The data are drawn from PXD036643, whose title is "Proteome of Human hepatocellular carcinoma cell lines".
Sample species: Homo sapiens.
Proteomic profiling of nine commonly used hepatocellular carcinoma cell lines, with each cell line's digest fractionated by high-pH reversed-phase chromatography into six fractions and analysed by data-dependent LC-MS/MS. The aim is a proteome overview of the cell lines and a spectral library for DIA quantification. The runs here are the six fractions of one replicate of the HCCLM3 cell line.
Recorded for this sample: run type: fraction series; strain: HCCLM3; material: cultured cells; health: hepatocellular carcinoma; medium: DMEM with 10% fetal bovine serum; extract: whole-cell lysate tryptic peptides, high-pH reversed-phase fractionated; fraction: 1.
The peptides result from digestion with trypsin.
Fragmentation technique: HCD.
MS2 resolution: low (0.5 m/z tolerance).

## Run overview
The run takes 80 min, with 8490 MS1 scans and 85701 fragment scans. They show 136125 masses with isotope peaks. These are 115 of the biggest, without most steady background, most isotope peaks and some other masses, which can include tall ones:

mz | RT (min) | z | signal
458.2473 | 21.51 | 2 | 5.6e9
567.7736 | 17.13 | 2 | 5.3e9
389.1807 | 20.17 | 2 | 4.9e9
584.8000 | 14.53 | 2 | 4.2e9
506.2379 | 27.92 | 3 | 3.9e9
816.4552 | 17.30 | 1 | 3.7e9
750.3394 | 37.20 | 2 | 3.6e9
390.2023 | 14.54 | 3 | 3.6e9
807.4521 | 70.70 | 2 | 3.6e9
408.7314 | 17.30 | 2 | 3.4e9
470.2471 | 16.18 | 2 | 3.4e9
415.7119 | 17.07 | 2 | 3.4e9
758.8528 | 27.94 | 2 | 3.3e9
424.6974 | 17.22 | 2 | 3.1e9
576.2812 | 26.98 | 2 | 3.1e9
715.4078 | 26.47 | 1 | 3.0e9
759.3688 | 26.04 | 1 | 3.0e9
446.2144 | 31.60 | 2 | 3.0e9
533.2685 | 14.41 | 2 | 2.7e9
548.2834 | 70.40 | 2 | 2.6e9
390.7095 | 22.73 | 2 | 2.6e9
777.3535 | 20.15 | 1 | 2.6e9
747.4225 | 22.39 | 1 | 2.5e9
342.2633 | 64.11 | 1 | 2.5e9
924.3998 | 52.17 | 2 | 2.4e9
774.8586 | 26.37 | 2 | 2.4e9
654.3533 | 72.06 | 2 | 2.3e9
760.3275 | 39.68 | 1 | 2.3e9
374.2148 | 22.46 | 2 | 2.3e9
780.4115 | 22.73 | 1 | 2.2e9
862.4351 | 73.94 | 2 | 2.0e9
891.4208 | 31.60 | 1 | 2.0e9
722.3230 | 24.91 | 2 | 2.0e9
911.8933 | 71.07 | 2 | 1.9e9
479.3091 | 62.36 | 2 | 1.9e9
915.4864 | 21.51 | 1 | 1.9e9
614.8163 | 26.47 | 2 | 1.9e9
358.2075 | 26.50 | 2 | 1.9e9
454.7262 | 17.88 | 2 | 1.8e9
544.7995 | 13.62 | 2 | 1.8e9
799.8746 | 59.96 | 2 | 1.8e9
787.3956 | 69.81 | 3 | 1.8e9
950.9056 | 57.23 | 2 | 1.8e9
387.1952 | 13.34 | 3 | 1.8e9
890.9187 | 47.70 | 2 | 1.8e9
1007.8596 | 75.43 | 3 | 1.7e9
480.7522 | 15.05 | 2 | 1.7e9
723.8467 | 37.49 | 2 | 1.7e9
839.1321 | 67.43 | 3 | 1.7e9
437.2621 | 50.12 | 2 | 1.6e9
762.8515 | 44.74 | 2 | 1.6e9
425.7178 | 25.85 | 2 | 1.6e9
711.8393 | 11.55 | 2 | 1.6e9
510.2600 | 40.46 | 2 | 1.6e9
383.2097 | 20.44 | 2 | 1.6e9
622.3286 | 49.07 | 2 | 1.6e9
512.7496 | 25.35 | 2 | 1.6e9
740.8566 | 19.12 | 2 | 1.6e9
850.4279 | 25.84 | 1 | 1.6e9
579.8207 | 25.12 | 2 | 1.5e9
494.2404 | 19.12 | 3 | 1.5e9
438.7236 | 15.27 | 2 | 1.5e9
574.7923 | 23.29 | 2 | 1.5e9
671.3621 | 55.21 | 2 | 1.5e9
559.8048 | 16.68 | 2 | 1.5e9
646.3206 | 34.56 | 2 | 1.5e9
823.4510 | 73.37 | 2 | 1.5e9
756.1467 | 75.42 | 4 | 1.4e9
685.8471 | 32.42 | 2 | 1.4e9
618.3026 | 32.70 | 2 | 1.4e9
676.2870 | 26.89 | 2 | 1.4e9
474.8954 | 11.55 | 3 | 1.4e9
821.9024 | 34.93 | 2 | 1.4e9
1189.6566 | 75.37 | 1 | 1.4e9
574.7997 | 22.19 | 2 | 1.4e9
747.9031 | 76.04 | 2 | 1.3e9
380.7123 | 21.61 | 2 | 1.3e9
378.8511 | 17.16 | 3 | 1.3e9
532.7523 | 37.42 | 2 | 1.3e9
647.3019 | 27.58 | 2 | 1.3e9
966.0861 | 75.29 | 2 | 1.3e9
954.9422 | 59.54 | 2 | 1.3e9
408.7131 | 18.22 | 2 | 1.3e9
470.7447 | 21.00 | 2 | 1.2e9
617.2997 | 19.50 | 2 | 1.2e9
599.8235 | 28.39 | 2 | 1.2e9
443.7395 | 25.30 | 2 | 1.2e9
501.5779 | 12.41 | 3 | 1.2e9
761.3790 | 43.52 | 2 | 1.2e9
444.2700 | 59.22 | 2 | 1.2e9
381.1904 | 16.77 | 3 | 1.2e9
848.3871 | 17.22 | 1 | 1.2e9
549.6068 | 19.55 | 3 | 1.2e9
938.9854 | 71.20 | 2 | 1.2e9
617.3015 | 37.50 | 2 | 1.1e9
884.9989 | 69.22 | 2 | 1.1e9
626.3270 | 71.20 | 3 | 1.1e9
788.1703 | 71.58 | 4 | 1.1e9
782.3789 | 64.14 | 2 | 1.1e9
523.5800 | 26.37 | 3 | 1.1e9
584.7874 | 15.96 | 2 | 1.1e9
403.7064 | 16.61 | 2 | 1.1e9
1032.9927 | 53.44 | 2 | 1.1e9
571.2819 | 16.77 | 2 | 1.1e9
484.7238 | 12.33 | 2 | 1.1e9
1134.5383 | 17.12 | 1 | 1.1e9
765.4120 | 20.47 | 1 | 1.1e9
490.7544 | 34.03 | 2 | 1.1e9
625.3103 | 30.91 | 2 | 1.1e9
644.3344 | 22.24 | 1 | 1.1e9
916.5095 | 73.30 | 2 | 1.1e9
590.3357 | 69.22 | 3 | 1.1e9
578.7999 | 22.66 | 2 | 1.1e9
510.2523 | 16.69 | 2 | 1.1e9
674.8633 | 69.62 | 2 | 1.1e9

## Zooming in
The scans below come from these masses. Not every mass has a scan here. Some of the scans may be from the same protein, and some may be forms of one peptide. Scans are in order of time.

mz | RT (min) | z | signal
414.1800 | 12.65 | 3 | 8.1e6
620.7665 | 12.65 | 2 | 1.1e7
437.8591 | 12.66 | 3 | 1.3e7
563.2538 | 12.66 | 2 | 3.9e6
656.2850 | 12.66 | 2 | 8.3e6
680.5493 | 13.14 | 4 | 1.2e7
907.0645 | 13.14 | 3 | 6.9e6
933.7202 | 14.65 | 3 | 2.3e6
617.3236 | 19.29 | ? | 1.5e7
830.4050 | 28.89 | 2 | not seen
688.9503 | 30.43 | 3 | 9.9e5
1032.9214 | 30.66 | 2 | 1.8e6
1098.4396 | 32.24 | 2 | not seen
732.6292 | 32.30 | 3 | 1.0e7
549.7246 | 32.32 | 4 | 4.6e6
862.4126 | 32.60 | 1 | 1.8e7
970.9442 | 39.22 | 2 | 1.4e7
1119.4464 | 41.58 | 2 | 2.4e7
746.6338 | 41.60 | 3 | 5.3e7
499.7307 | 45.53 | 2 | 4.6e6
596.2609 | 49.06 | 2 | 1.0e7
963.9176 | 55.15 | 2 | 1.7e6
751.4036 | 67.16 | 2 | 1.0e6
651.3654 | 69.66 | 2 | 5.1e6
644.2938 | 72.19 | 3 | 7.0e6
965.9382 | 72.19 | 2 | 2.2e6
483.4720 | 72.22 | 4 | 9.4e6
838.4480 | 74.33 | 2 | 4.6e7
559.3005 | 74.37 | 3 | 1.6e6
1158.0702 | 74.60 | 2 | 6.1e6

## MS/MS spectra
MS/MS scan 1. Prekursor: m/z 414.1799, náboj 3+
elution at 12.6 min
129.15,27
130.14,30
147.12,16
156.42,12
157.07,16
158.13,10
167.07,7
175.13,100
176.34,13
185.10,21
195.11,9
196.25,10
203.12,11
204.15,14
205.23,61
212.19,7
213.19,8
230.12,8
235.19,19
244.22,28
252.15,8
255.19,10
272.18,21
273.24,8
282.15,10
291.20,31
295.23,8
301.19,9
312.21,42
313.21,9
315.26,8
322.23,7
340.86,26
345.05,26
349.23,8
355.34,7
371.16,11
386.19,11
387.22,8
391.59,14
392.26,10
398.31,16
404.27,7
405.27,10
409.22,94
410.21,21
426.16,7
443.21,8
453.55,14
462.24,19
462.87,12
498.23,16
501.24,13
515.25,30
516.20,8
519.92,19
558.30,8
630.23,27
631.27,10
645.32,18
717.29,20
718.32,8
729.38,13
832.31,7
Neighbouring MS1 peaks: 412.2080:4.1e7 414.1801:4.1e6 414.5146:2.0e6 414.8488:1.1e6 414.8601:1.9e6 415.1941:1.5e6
Assigned peaks: y1 = 175.13, y2 = 312.21, y3 = 409.22, y3^2 = 205.23, y5^2 = 340.86, y6^2 = 398.31, y7^2 = 462.24, y8^2 = 519.92, b2 = 203.12, b6 = 717.29, b7 = 832.31, y3-NH3 = 392.26, b2-H2O = 185.10, y1-H2O or y2^2 = 157.07, y3 13C = 410.21, b6 13C = 718.32
Proposed peptide: DSDQDRDPHR
Estimated confidence: firm

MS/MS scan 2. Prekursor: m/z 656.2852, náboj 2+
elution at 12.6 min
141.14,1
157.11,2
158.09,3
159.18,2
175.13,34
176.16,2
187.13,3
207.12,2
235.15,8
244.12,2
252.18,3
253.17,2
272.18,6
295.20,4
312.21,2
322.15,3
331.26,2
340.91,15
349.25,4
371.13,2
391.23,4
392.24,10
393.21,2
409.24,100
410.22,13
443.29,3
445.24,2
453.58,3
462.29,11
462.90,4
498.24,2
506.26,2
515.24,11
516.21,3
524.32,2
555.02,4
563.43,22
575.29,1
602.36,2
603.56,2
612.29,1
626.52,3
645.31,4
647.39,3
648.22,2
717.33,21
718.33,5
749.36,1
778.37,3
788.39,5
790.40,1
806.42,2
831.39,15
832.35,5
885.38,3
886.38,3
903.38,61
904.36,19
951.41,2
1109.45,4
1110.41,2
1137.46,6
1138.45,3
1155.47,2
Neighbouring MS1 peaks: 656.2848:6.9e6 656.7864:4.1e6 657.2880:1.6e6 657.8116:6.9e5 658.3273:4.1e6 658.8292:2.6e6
Relative to scan 1, this peptide measures about 71.04 Da heavier. The two peak together, so the shorter may have broken off the longer in the ion source. Shared peaks include that scan's y1, y2, y3, y5^2 and y7^2. Moved by the same mass: that scan's b6 to 788.39 (b7 here), b7 to 903.38 (b8 here).
Assigned peaks: y1 = 175.13, y2 = 312.21, y3 = 409.24, y4 = 524.32, y5^2 = 340.91, y7^2 = 462.29, y9^2 = 563.43, b2 = 187.13, b7 = 788.39, b8 = 903.38, b10 = 1137.46, y1-H2O = 157.11, y1-NH3 = 158.09, y2-NH3 = 295.20, y3-H2O = 391.23, y3-NH3 = 392.24, y4-H2O = 506.26, y6-NH3 = 778.37, b4-H2O = 371.13, b8-H2O = 885.38, a10 = 1109.45, parent-H2O^2 = 647.39, y3-NH3 13C = 393.21, y3 13C = 410.22, b8 13C = 904.36, b10 13C = 1138.45
Proposed peptide: ADSDQDRDPHR
Estimated confidence: firm

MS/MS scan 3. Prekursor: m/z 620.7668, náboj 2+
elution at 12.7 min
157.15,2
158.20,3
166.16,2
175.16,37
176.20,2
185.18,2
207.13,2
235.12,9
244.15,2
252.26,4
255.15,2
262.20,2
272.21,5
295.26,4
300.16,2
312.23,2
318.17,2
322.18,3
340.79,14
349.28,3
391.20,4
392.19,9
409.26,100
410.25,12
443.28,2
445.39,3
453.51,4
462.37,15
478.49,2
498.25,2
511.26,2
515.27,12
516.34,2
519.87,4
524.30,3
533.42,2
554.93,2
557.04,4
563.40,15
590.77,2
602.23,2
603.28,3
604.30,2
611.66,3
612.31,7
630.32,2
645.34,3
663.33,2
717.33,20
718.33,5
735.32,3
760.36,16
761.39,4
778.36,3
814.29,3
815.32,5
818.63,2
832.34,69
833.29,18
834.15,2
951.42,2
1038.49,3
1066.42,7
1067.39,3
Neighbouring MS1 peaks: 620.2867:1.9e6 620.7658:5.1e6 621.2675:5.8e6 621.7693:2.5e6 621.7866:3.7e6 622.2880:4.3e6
The same neutral mass as scan 1, in a different charge state and at about the same time. The peaks in common include that scan's b6, b7, y1, y2, y3, y5^2, y7^2 and y8^2.
Assigned peaks: y1 = 175.16, y2 = 312.23, y3 = 409.26, y4 = 524.30, y5^2 = 340.79, y7^2 = 462.37, y8^2 = 519.87, y9^2 = 563.40, b6 = 717.33, b7 = 832.34, b9 = 1066.42, y1-NH3 = 158.20, y2-NH3 = 295.26, y3-H2O = 391.20, y3-NH3 = 392.19, y6-NH3 = 778.36, b3-H2O = 300.16, b7-H2O = 814.29, b7-NH3 = 815.32, y3 13C = 410.25, b6 13C = 718.33, b7 13C = 833.29, b9 13C = 1067.39
Proposed peptide: DSDQDRDPHR
Estimated confidence: firm

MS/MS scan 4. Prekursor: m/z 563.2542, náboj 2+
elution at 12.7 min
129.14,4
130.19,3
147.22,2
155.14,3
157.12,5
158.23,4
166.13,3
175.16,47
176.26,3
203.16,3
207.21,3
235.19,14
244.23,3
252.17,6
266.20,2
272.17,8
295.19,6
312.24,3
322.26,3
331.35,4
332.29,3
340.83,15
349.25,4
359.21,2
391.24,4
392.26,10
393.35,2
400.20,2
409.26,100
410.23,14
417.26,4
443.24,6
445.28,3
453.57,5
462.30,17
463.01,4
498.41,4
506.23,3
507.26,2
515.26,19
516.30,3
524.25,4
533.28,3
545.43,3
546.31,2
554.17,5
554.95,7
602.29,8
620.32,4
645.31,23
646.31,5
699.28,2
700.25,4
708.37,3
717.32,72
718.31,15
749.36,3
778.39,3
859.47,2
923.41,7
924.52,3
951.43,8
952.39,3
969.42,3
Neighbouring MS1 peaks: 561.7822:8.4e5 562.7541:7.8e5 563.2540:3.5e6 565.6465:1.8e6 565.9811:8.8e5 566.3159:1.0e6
Compared with scan 1, this peptide measures about 115.02 Da lighter. Recurring here: scan 1's y1, y2, y3, y5^2 and y7^2. Moved by the same mass: that scan's b6 to 602.29 (b5 here), b7 to 717.32 (b6 here).
Assigned peaks: y1 = 175.16, y2 = 312.24, y3 = 409.26, y4 = 524.25, y5^2 = 340.83, y7^2 = 462.30, b2 = 203.16, b5 = 602.29, b6 = 717.32, b8 = 951.43, y1-H2O = 157.12, y2-NH3 = 295.19, y3-H2O = 391.24, y3-NH3 = 392.26, y4-H2O = 506.23, y6-NH3 = 778.39, b6-H2O = 699.28, b6-NH3 = 700.25, y3-NH3 13C = 393.35, y3 13C = 410.23, b6 13C = 718.31, b8 13C = 952.39
Proposed peptide: SDQDRDPHR
Estimated confidence: firm

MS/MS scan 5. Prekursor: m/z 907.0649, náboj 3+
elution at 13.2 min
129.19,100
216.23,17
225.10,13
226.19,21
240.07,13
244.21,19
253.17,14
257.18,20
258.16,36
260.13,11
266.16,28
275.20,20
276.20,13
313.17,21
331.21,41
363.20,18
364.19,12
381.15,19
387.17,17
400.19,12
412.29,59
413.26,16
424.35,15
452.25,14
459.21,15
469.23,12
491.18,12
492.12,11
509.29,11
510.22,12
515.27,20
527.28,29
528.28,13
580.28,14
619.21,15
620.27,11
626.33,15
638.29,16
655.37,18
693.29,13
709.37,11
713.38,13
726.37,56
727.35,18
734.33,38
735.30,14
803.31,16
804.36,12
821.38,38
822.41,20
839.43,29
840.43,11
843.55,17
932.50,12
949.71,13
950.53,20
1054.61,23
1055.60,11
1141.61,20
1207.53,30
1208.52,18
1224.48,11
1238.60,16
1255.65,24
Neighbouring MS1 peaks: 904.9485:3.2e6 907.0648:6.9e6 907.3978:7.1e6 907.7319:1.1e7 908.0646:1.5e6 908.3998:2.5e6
Assigned peaks: y2 = 275.20, y3 = 412.29, y4 = 527.28, y5 = 655.37, y6 = 726.37, y7 = 839.43, y9 = 1054.61, y10 = 1141.61, y11 = 1255.65, b2 = 216.23, b3 = 331.21, b5 = 459.21, b6 = 619.21, b7 = 734.33, b8 = 821.38, b12 = 1207.53, y1-H2O = 129.19, y2-H2O = 257.18, y2-NH3 = 258.16, y4-H2O = 509.29, y5-NH3 = 638.29, y6-NH3 = 709.37, y11-NH3 = 1238.60, b3-H2O = 313.17, b8-H2O = 803.31, y3 13C = 413.26, y4 13C = 528.28, y6 13C = 727.35, b7 13C = 735.30, b8 13C = 822.41, y7 13C = 840.43, y9 13C = 1055.60, b12 13C = 1208.52
Proposed peptide: KSDGAC(cam)DSPSSDKENSSQIAQDHQK
Estimated confidence: firm

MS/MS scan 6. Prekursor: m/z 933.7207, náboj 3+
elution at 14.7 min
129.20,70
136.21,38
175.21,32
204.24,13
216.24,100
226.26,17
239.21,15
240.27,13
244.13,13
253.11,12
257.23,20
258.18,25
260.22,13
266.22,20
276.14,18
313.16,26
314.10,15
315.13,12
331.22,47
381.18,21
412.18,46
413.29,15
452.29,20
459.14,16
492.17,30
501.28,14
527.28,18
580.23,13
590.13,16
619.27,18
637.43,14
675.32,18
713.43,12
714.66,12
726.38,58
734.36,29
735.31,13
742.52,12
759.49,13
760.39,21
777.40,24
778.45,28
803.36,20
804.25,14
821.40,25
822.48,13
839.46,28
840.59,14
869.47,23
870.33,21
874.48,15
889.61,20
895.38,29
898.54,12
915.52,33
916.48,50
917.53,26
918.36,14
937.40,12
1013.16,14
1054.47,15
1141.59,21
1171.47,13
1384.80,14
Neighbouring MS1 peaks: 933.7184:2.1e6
Assigned peaks: y3 = 412.18, y4 = 527.28, y6 = 726.38, y7 = 839.46, y9 = 1054.47, y10 = 1141.59, y12 = 1384.80, y20^2 = 1171.47, b2 = 216.24, b3 = 331.22, b6 = 619.27, b7 = 734.36, y1-H2O = 129.20, y2-H2O = 257.23, y2-NH3 = 258.18, b3-H2O = 313.16, b8-H2O = 803.36, y3 13C = 413.29, b7 13C = 735.31, y7 13C = 840.59
Proposed peptide: KSDGAC(cam)DSPSS(ph)DKENSSQIAQDHQK
Estimated confidence: tentative
Runners-up: KSDGAC(cam)DSPS(ph)SDKENSSQIAQDHQK, tentative; KSDGAC(cam)DSPSSDKENS(ph)SQIAQDHQK, speculative; KSDGAC(cam)DS(ph)PSSDKENSSQIAQDHQK, speculative
Positional isomers that this scan does not fully resolve.

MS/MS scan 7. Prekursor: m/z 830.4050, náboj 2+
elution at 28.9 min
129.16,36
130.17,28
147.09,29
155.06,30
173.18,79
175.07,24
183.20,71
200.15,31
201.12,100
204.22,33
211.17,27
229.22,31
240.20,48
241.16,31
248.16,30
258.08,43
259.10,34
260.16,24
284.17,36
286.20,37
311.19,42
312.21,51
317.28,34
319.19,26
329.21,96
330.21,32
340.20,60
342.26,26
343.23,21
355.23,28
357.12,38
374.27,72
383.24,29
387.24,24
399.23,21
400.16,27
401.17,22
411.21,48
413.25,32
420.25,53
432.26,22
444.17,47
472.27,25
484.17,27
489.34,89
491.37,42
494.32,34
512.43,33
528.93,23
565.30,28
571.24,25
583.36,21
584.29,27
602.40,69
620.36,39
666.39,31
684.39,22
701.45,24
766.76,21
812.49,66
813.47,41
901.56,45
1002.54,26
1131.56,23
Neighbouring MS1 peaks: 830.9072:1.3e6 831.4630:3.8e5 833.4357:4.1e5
Assigned peaks: y1 = 147.09, y2 = 248.16, y3 = 319.19, y4 = 420.25, y5 = 491.37, y6 = 620.36, y9 = 901.56, y10 = 1002.54, y11 = 1131.56, y13^2 = 666.39, b2 = 201.12, b3 = 329.21, b4 = 400.16, y1-H2O = 129.16, b2-H2O = 183.20, b3-H2O = 311.19, b3-NH3 = 312.21, b4-NH3 = 383.24, a2 = 173.18
Proposed peptide: AEQAEETAPIEATATK
Estimated confidence: firm

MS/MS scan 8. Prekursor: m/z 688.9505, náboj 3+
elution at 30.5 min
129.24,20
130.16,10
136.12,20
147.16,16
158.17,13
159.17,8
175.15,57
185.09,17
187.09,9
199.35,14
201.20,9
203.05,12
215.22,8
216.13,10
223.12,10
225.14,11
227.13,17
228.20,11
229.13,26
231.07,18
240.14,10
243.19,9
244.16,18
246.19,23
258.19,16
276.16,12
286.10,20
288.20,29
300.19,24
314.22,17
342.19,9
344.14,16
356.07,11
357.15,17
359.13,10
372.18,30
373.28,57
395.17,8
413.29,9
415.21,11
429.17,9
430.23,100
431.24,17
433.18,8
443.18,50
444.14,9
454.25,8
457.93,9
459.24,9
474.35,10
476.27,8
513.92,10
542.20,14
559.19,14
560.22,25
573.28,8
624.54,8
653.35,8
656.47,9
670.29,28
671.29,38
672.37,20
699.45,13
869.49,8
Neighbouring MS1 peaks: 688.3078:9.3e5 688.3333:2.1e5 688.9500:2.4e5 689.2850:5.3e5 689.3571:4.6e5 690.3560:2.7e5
Assigned peaks: y1 = 147.16, y2 = 276.16, y3 = 373.28, y5 = 559.19, b2 = 231.07, b4 = 433.18, y2-H2O = 258.19, a2 = 203.05, y5-NH3 or b10-H2O^2 = 542.20, imm. Y = 136.12
Proposed peptide: DDDSYSHHSGLEYADPEK
Estimated confidence: good

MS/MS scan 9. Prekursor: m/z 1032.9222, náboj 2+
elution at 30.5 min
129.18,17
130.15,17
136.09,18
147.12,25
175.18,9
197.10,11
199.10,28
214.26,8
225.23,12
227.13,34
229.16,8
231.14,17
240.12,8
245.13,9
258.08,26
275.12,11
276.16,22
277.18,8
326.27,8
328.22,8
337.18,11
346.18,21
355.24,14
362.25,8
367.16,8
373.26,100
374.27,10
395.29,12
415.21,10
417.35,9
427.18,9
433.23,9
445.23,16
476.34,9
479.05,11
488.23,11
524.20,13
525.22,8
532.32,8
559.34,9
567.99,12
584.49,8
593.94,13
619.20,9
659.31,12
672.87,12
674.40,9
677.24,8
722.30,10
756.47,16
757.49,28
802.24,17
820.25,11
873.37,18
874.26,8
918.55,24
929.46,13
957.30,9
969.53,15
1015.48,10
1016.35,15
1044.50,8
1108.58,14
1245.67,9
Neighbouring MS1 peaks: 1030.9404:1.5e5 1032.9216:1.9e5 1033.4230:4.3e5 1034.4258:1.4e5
The same neutral mass as scan 8, in a different charge state and at about the same time. Recurring here: scan 8's b2, b4, y1, y2, y3 and y5.
Assigned peaks: y1 = 147.12, y2 = 276.16, y3 = 373.26, y4 = 488.23, y5 = 559.34, y6 = 722.30, y10 = 1108.58, y11 = 1245.67, b2 = 231.14, b3 = 346.18, b4 = 433.23, b7 = 820.25, b8 = 957.30, b9 = 1044.50, y1-H2O = 129.18, y1-NH3 = 130.15, y3-H2O = 355.24, b3-H2O = 328.22, b4-H2O = 415.21, b7-H2O = 802.24, a8 = 929.46, imm. Y = 136.09, y3 13C = 374.27
Proposed peptide: DDDSYSHHSGLEYADPEK
Estimated confidence: firm

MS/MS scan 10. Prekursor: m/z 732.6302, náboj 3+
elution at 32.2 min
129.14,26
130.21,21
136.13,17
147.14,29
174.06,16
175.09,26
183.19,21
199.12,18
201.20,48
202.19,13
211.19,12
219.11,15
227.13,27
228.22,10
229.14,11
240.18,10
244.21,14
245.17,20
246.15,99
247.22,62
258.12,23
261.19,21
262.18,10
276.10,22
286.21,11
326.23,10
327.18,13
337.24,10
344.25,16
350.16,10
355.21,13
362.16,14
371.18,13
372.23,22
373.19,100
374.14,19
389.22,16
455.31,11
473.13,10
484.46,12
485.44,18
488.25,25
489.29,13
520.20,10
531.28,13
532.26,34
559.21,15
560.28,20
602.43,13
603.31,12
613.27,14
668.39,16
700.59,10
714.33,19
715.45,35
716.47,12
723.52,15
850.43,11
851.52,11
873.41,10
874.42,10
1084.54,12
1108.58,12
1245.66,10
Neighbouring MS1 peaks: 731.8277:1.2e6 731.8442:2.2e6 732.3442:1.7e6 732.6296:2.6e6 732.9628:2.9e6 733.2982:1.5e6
Compared with scan 9, this peptide measures about 131.04 Da heavier. The peaks in common include that scan's y1, y2, y3, y4, y5, y10 and y11. Moved by the same mass: that scan's b2 to 362.16 (b3 here).
Assigned peaks: y1 = 147.14, y2 = 276.10, y3 = 373.19, y4 = 488.25, y5 = 559.21, y10 = 1108.58, y11 = 1245.66, b3 = 362.16, y1-H2O = 129.14, y2-H2O = 258.12, y3-H2O = 355.21, b2-H2O = 229.14, a2 = 219.11, imm. Y = 136.13, y3 13C = 374.14
Proposed peptide: MDDDSYSHHSGLEYADPEK
Estimated confidence: firm

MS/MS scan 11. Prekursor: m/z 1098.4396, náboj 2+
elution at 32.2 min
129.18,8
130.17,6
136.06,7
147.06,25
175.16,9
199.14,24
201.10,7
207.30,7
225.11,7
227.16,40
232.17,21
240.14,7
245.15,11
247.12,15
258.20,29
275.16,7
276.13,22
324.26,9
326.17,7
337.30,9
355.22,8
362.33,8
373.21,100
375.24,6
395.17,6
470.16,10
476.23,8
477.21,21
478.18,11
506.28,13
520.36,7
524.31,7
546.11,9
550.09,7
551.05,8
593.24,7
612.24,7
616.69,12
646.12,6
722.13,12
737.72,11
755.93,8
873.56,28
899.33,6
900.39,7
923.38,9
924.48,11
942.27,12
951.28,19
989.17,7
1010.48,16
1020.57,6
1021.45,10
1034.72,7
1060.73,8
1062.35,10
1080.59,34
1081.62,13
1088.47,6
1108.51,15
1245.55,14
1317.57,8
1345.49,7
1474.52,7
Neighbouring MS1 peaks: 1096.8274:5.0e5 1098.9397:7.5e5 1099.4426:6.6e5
Same neutral mass as scan 10, at another charge and at about the same time. Shared peaks include that scan's y1, y2, y3, y10 and y11.
Assigned peaks: y1 = 147.06, y2 = 276.13, y3 = 373.21, y9 = 1021.45, y10 = 1108.51, y11 = 1245.55, b2 = 247.12, b4 = 477.21, b8 = 951.28, b9 = 1088.47, b11^2 = 616.69, b12 = 1345.49, b13 = 1474.52, b13^2 = 737.72, y1-H2O = 129.18, y2-H2O = 258.20, y3-H2O = 355.22, y4-H2O = 470.16, b5-H2O = 546.11, a8 = 923.38, a12 = 1317.57, imm. Y = 136.06
Proposed peptide: MDDDSYSHHSGLEYADPEK
Estimated confidence: firm

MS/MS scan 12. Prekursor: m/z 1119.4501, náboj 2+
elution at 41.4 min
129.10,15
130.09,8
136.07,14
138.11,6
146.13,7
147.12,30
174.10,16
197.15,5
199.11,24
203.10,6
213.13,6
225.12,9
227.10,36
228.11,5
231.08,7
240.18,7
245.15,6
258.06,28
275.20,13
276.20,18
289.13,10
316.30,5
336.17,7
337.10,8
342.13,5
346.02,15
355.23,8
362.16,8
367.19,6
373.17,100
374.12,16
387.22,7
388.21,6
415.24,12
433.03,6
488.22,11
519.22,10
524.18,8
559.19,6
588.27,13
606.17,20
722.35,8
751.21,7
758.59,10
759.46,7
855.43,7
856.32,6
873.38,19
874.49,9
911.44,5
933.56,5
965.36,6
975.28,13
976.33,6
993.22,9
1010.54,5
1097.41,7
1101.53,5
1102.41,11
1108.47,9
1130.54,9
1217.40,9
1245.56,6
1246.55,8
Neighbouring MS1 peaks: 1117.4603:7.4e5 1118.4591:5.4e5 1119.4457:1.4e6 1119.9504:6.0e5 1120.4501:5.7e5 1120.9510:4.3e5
Relative to scan 10, the neutral mass is about 42.02 Da heavier. Shared peaks include scan 10's y1, y2, y3, y4, y5, y10 and y11.
Assigned peaks: y1 = 147.12, y2 = 276.20, y3 = 373.17, y4 = 488.22, y5 = 559.19, y6 = 722.35, y10 = 1108.47, y11 = 1245.56, b1 = 174.10, b2 = 289.13, b4 = 519.22, b5 = 606.17, b8 = 993.22, b10 = 1217.40, y1-H2O = 129.10, y2-H2O = 258.06, y3-H2O = 355.23, b5-H2O = 588.27, b6-H2O = 751.21, b8-H2O = 975.28, a1 = 146.13, a8 = 965.36, a9 = 1102.41, imm. Y = 136.07, y3 13C = 374.12
Proposed peptide: (ac)-MDDDSYSHHSGLEYADPEK
Estimated confidence: firm

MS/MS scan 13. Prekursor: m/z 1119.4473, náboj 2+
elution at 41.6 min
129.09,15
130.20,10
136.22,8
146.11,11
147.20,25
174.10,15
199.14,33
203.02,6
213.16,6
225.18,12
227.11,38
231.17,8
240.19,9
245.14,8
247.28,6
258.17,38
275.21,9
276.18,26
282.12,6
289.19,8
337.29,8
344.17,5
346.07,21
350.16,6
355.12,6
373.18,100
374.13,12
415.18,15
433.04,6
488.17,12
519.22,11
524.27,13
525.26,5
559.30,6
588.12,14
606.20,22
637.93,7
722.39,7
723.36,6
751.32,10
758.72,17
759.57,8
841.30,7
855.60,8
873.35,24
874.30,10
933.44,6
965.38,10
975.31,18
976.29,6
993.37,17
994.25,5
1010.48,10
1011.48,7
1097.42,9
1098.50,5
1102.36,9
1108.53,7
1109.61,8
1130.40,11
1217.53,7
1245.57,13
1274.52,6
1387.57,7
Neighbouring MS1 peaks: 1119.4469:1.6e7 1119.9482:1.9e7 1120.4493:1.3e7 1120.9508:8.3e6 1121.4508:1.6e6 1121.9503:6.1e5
The same precursor as scan 12 and at about the same time. Shared peaks include that scan's y1, y2, y3, y4, y5, y6, y10 and y11.
Assigned peaks: y1 = 147.20, y2 = 276.18, y3 = 373.18, y4 = 488.17, y5 = 559.30, y6 = 722.39, y10 = 1108.53, y11 = 1245.57, b1 = 174.10, b2 = 289.19, b4 = 519.22, b5 = 606.20, b8 = 993.37, b9 = 1130.40, b10 = 1217.53, b11 = 1274.52, b11^2 = 637.93, b12 = 1387.57, b16^2 = 933.44, y1-H2O = 129.09, y2-H2O = 258.17, y3-H2O = 355.12, b5-H2O = 588.12, b6-H2O = 751.32, b8-H2O = 975.31, a1 = 146.11, a8 = 965.38, imm. Y = 136.22, y3 13C = 374.13, b8 13C = 994.25
Proposed peptide: (ac)-MDDDSYSHHSGLEYADPEK
Estimated confidence: firm

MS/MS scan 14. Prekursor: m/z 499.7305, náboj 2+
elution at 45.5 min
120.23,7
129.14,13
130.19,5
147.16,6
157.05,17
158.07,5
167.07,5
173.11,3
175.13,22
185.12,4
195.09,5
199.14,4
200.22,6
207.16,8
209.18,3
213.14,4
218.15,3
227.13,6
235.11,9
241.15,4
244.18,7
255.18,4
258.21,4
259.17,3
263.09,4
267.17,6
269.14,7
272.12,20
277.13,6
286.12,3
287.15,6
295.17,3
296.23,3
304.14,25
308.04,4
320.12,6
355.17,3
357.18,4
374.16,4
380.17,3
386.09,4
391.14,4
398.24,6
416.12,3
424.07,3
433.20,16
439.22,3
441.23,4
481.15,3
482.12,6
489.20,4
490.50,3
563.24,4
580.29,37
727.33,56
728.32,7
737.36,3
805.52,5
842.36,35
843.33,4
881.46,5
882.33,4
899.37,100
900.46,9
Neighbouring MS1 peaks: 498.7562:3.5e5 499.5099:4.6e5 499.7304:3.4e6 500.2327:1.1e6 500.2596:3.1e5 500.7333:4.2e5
Assigned peaks: y1 = 175.13, y2 = 304.14, y3 = 433.20, y4 = 580.29, y5 = 727.33, y6 = 842.36, y7 = 899.37, b2 = 157.05, b3 = 272.12, y2-H2O = 286.12, y2-NH3 = 287.15, y4-NH3 = 563.24, y7-H2O = 881.46, a2 = 129.14, a3 = 244.18, a4 = 391.14, y5 13C = 728.32, y6 13C = 843.33, y7 13C = 900.46
Proposed peptide: VGDFFEER
Estimated confidence: firm

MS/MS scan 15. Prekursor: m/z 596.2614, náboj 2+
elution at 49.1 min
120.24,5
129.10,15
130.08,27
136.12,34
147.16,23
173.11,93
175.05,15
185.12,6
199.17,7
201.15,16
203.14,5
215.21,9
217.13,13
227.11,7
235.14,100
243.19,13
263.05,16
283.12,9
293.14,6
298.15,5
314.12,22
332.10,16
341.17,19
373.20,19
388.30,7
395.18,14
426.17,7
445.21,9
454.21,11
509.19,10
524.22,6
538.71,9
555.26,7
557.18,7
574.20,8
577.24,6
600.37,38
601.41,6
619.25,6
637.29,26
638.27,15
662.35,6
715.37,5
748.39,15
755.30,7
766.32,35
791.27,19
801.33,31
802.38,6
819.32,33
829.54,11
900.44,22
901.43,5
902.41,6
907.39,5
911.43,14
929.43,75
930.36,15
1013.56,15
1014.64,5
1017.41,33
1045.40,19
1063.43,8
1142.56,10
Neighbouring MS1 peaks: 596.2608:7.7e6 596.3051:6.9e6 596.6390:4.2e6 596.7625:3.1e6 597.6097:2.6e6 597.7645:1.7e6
Assigned peaks: y1 = 147.16, y3 = 373.20, y4 = 524.22, y5 = 637.29, y6 = 766.32, y7 = 929.43, y8^2 = 538.71, b2 = 263.05, b3 = 426.17, b4 = 555.26, b6 = 819.32, b8 = 1045.40, y1-H2O = 129.10, y1-NH3 = 130.08, y5-H2O = 619.25, y6-H2O = 748.39, y7-H2O = 911.43, b6-H2O = 801.33, a2 = 235.14, a6 = 791.27, a8 = 1017.41, imm. Y = 136.12, b6-H2O 13C = 802.38, y7 13C = 930.36
Proposed peptide: DFYELEPEK with a sodium ion in place of a proton (+21.982 Da); the site is not settled
Estimated confidence: good

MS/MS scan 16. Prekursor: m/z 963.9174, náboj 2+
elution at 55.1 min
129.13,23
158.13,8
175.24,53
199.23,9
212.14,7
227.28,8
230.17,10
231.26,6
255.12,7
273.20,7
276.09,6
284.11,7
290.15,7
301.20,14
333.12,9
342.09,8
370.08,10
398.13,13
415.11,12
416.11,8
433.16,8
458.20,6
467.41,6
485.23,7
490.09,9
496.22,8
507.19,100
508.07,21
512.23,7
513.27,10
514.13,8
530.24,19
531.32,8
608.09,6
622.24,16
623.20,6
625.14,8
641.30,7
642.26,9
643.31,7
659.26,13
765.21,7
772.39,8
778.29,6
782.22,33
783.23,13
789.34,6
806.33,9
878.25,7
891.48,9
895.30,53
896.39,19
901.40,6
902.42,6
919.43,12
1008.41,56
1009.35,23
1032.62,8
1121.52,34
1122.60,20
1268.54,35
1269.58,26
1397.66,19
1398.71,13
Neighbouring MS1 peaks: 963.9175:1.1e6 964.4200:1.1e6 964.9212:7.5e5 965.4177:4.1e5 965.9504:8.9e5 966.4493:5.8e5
Assigned peaks: y1 = 175.24, y2 = 290.15, y4 = 507.19, y5 = 622.24, y6 = 782.22, y7 = 895.30, y8 = 1008.41, y9 = 1121.52, y10 = 1268.54, y11 = 1397.66, b3 = 301.20, b4 = 415.11, b5 = 530.24, b6 = 659.26, b7 = 806.33, b8 = 919.43, b9 = 1032.62, y3-NH3 = 433.16, y4-NH3 = 490.09, y6-NH3 = 765.21, y7-NH3 = 878.25, b3-NH3 = 284.11, b4-NH3 = 398.13, b5-H2O = 512.23, b5-NH3 = 513.27, b6-H2O = 641.30, b6-NH3 = 642.26, b7-NH3 = 789.34, b8-H2O = 901.40, b8-NH3 = 902.42, a7 = 778.29, a2 or y1-NH3 = 158.13, y4 13C = 508.07, b5 13C = 531.32, y5 13C = 623.20, y6 13C = 783.23, y7 13C = 896.39, y8 13C = 1009.35, y9 13C = 1122.60, y10 13C = 1269.58, y11 13C = 1398.71
Proposed peptide: KGDNDEFLLLC(cam)DGC(cam)DR
Estimated confidence: firm

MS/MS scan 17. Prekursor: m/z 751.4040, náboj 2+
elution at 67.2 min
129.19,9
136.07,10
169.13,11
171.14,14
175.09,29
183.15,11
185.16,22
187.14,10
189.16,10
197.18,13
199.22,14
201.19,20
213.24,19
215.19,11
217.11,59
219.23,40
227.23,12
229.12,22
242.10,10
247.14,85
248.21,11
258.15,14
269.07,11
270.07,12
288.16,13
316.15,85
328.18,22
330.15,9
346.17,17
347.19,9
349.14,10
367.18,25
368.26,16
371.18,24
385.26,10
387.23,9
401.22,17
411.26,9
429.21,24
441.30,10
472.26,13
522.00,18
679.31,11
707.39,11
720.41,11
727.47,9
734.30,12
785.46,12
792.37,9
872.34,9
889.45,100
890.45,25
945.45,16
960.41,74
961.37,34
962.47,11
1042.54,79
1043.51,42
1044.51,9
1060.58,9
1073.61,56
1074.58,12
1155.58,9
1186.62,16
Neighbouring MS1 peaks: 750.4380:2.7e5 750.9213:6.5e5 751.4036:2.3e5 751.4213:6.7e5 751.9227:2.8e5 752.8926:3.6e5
Assigned peaks: y1 = 175.09, y6 = 679.31, y7 = 792.37, y8 = 889.45, y9 = 960.41, y10 = 1073.61, y11 = 1186.62, b2 = 217.11, b3 = 316.15, b4 = 429.21, b4-H2O = 411.26, a2 = 189.16, a3 = 288.16, a4 or y4-NH3 = 401.22, y8 13C = 890.45, y9 13C = 961.37, y10 13C = 1074.58
Proposed peptide: TDVIIAPLC(cam)TSVGR
Estimated confidence: firm

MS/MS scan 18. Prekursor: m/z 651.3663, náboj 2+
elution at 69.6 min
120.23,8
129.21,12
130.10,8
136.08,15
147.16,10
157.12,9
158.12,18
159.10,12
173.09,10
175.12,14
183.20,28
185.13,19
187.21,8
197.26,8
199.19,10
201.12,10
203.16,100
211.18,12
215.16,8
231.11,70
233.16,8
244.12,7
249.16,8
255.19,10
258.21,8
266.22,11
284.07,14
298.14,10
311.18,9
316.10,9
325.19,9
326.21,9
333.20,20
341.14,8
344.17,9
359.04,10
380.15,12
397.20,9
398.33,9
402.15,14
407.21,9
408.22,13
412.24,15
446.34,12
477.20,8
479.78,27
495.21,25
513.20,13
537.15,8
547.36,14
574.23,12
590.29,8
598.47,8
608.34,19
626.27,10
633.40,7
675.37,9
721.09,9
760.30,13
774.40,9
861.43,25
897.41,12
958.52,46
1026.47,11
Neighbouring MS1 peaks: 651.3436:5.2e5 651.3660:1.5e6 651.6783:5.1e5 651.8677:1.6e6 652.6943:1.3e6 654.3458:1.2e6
Assigned peaks: y1 = 147.16, y2 = 333.20, y3 = 446.34, y4 = 547.36, y5 = 675.37, y6 = 774.40, y7 = 861.43, y8 = 958.52, y8^2 = 479.78, b2 = 231.11, b3 = 344.17, a2 = 203.16, imm. W = 159.10
Proposed peptide: MVLPSVQTIWK
Estimated confidence: firm

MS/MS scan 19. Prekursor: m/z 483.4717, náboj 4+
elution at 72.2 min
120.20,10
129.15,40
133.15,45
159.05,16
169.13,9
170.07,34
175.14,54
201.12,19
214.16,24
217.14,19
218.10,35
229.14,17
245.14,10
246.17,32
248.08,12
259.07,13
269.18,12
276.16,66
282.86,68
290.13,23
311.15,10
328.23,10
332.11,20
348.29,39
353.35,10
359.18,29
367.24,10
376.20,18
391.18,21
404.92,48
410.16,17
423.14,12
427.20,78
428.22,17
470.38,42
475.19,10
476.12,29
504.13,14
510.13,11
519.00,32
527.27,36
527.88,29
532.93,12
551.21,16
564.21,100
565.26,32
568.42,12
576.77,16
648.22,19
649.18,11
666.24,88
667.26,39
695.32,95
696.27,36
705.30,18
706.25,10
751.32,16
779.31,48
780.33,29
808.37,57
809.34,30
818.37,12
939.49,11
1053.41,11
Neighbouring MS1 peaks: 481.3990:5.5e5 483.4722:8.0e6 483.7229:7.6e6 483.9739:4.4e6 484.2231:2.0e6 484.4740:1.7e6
Assigned peaks: y1 = 175.14, y2 = 290.13, y3 = 427.20, y3^2 = 214.16, y4 = 564.21, y4^2 = 282.86, y5 = 695.32, y5^2 = 348.29, y6 = 808.37, y6^2 = 404.92, y7 = 939.49, y7^2 = 470.38, y8 = 1053.41, y8^2 = 527.27, y9^2 = 576.77, b3 = 423.14, b4 = 551.21, b5 = 666.24, b6 = 779.31, y3-NH3 = 410.16, b5-H2O = 648.22, a2 = 248.08, a6 = 751.32, b4^2 or b2 = 276.16, imm. F = 120.20, y3 13C = 428.22, y4 13C = 565.26, b5 13C = 667.26, y5 13C = 696.27, b6 13C = 780.33, y6 13C = 809.34
Proposed peptide: DC(cam)FKDIVNMLMHHDR
Estimated confidence: firm

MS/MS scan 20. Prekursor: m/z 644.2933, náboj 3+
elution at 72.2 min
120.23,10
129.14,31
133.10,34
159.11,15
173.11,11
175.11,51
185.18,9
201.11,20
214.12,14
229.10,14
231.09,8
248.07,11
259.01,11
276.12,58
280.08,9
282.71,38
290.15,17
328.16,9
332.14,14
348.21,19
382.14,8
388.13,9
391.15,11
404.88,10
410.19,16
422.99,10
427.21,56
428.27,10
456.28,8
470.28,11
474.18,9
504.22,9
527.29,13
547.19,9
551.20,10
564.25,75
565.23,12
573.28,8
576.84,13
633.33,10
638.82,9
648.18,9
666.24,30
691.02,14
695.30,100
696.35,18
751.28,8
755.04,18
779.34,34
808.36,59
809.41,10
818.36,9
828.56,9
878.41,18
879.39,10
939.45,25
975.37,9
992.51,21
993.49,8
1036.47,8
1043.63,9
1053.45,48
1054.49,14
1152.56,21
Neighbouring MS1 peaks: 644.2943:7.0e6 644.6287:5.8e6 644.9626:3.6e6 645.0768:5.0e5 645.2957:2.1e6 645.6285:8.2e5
The same neutral mass as scan 19, in a different charge state and at about the same time. The peaks in common include scan 19's y5^2, y6, y6^2, y7, y7^2, y8, y8^2 and y9^2.
Assigned peaks: y1 = 175.11, y2 = 290.15, y3 = 427.21, y3^2 = 214.12, y4 = 564.25, y4^2 = 282.71, y5 = 695.30, y5^2 = 348.21, y6 = 808.36, y6^2 = 404.88, y7 = 939.45, y7^2 = 470.28, y8 = 1053.45, y8^2 = 527.29, y9 = 1152.56, y9^2 = 576.84, y10^2 = 633.33, y11^2 = 691.02, y12^2 = 755.04, y13^2 = 828.56, b4 = 551.20, b5 = 666.24, b6 = 779.34, b7 = 878.41, b8 = 992.51, y3-NH3 = 410.19, y4-NH3 = 547.19, y8-NH3 = 1036.47, a2 = 248.07, b2 or b4^2 = 276.12, imm. F = 120.23, y3 13C = 428.27, y4 13C = 565.23, y5 13C = 696.35, y6 13C = 809.41, b7 13C = 879.39, b8 13C = 993.49, y8 13C = 1054.49
Proposed peptide: DC(cam)FKDIVNMLMHHDR
Estimated confidence: firm

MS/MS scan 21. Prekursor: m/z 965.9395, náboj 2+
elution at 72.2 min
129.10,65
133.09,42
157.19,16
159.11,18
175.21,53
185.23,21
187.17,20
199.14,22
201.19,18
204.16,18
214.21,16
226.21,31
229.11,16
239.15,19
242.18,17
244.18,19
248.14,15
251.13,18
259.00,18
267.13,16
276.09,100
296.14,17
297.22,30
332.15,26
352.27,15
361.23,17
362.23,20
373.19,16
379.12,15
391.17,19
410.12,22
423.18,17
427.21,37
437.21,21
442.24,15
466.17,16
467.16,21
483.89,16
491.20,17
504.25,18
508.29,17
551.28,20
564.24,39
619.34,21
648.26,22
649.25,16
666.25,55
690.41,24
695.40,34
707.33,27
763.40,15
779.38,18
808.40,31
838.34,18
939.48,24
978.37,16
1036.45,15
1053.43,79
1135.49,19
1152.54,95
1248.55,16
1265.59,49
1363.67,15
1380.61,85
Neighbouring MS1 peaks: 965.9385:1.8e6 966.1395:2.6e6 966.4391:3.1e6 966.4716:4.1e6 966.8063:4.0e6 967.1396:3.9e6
Same neutral mass as scan 20, at another charge and at about the same time. Recurring here: scan 20's y1, y3, y4, y5, y6, y7, y8 and y9.
Assigned peaks: y1 = 175.21, y3 = 427.21, y4 = 564.24, y5 = 695.40, y6 = 808.40, y7 = 939.48, y8 = 1053.43, y9 = 1152.54, y10 = 1265.59, y11 = 1380.61, b2 = 276.09, b3 = 423.18, b4 = 551.28, b5 = 666.25, b6 = 779.38, y1-H2O = 157.19, y3-NH3 = 410.12, y8-NH3 = 1036.45, y9-NH3 = 1135.49, y11-NH3 = 1363.67, b5-H2O = 648.26, a2 = 248.14
Proposed peptide: DC(cam)FKDIVNMLMHHDR
Estimated confidence: firm

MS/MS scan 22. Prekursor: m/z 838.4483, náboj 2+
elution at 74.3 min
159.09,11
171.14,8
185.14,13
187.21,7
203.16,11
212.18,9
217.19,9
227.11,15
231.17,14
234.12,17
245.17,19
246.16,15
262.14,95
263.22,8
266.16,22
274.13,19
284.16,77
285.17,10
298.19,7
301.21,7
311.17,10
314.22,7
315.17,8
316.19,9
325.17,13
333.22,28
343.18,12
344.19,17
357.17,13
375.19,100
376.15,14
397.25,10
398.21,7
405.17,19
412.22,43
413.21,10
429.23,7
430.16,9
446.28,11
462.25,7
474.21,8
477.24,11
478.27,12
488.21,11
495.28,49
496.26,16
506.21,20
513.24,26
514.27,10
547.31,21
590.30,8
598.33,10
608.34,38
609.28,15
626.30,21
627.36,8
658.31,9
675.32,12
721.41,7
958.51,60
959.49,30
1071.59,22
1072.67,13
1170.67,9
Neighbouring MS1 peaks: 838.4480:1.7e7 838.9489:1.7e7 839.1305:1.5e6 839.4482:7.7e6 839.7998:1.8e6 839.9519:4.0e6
Against scan 18, the neutral mass is about 374.16 Da heavier. The peaks in common include scan 18's y2, y3, y4, y5 and y8.
Assigned peaks: y2 = 333.22, y3 = 446.28, y4 = 547.31, y5 = 675.32, y8 = 958.51, y9 = 1071.59, y10 = 1170.67, b2 = 262.14, b3 = 375.19, b4 = 506.21, y2-H2O = 315.17, y2-NH3 = 316.19, y3-NH3 = 429.23, b3-H2O = 357.17, b4-H2O = 488.21, a2 = 234.12, a4 = 478.27, imm. W = 159.09, b3 13C = 376.15, y8 13C = 959.49, y9 13C = 1072.67
Proposed peptide: TC(cam)LMVLPSVQTIWK
Estimated confidence: firm

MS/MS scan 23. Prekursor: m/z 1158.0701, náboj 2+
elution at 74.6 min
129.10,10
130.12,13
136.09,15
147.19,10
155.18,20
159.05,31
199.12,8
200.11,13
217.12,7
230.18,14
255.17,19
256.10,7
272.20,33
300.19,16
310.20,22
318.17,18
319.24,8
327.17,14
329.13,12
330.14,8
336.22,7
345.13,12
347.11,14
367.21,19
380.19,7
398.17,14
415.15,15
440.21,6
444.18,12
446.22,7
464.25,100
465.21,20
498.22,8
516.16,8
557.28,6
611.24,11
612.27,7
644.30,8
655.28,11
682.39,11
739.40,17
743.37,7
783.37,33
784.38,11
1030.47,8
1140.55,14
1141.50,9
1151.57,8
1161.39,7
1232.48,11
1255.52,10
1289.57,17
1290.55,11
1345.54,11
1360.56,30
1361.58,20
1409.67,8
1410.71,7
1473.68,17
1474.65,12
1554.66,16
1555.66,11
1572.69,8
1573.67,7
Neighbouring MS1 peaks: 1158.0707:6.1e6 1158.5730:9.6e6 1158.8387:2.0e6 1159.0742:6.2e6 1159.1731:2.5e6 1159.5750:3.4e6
Assigned peaks: none
Proposed peptide: unassigned

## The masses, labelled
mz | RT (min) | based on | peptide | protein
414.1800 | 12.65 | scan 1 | DSDQDRDPHR | CAV2
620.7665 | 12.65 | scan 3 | DSDQDRDPHR | CAV2
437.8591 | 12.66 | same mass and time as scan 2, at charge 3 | ADSDQDRDPHR | CAV2
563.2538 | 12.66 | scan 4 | SDQDRDPHR | CAV2
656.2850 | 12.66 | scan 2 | ADSDQDRDPHR | CAV2
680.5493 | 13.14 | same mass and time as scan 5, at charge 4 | KSDGAC(cam)DSPSSDKENSSQIAQDHQK | BAZ1B
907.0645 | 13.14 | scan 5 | KSDGAC(cam)DSPSSDKENSSQIAQDHQK | BAZ1B
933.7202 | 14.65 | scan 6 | KSDGAC(cam)DSPSS(ph)DKENSSQIAQDHQK (site uncertain) | BAZ1B
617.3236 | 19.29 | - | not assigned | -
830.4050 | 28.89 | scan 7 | AEQAEETAPIEATATK | CHCHD4
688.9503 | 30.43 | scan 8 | DDDSYSHHSGLEYADPEK | CAV2
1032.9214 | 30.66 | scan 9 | DDDSYSHHSGLEYADPEK | CAV2
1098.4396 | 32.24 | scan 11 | MDDDSYSHHSGLEYADPEK | CAV2
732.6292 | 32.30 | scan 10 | MDDDSYSHHSGLEYADPEK | CAV2
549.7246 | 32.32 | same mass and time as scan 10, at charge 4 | MDDDSYSHHSGLEYADPEK | CAV2
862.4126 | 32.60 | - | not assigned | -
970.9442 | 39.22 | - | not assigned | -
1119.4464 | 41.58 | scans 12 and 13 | (ac)-MDDDSYSHHSGLEYADPEK | CAV2
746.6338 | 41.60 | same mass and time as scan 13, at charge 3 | (ac)-MDDDSYSHHSGLEYADPEK | CAV2
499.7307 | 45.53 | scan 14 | VGDFFEER | BAZ2A
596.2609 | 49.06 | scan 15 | DFYELEPEK with a sodium ion in place of a proton (+21.982 Da); the site is not settled | PYGB
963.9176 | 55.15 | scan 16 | KGDNDEFLLLC(cam)DGC(cam)DR | BAZ2A
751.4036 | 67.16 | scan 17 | TDVIIAPLC(cam)TSVGR | CAV2
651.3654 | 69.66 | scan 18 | MVLPSVQTIWK | CAV2
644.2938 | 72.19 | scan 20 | DC(cam)FKDIVNMLMHHDR | PYGB
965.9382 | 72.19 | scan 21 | DC(cam)FKDIVNMLMHHDR | PYGB
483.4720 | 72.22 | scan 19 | DC(cam)FKDIVNMLMHHDR | PYGB
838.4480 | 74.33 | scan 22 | TC(cam)LMVLPSVQTIWK | CAV2
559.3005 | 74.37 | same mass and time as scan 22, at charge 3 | TC(cam)LMVLPSVQTIWK | CAV2
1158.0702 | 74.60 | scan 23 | not assigned | -

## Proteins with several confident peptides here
- Scans 1, 2, 3, 4, 8, 9, 10, 11, 12, 13, 17, 18 and 22: 8 peptides of Caveolin-2 (CAV2, P51636). These scans cover residues 14-32, 34-44, 121-134 and 137-150 of its 162 residues.
- Scans 14 and 16: 2 peptides of Bromodomain adjacent to zinc finger domain protein 2A (BAZ2A, Q9UIF9). These scans cover residues 618-625 and 1684-1699 of its 1905 residues.
- Scans 15, 19, 20 and 21: 2 peptides of Glycogen phosphorylase, brain form (PYGB, P11216). These scans cover residues 471-479 and 757-771 of its 843 residues.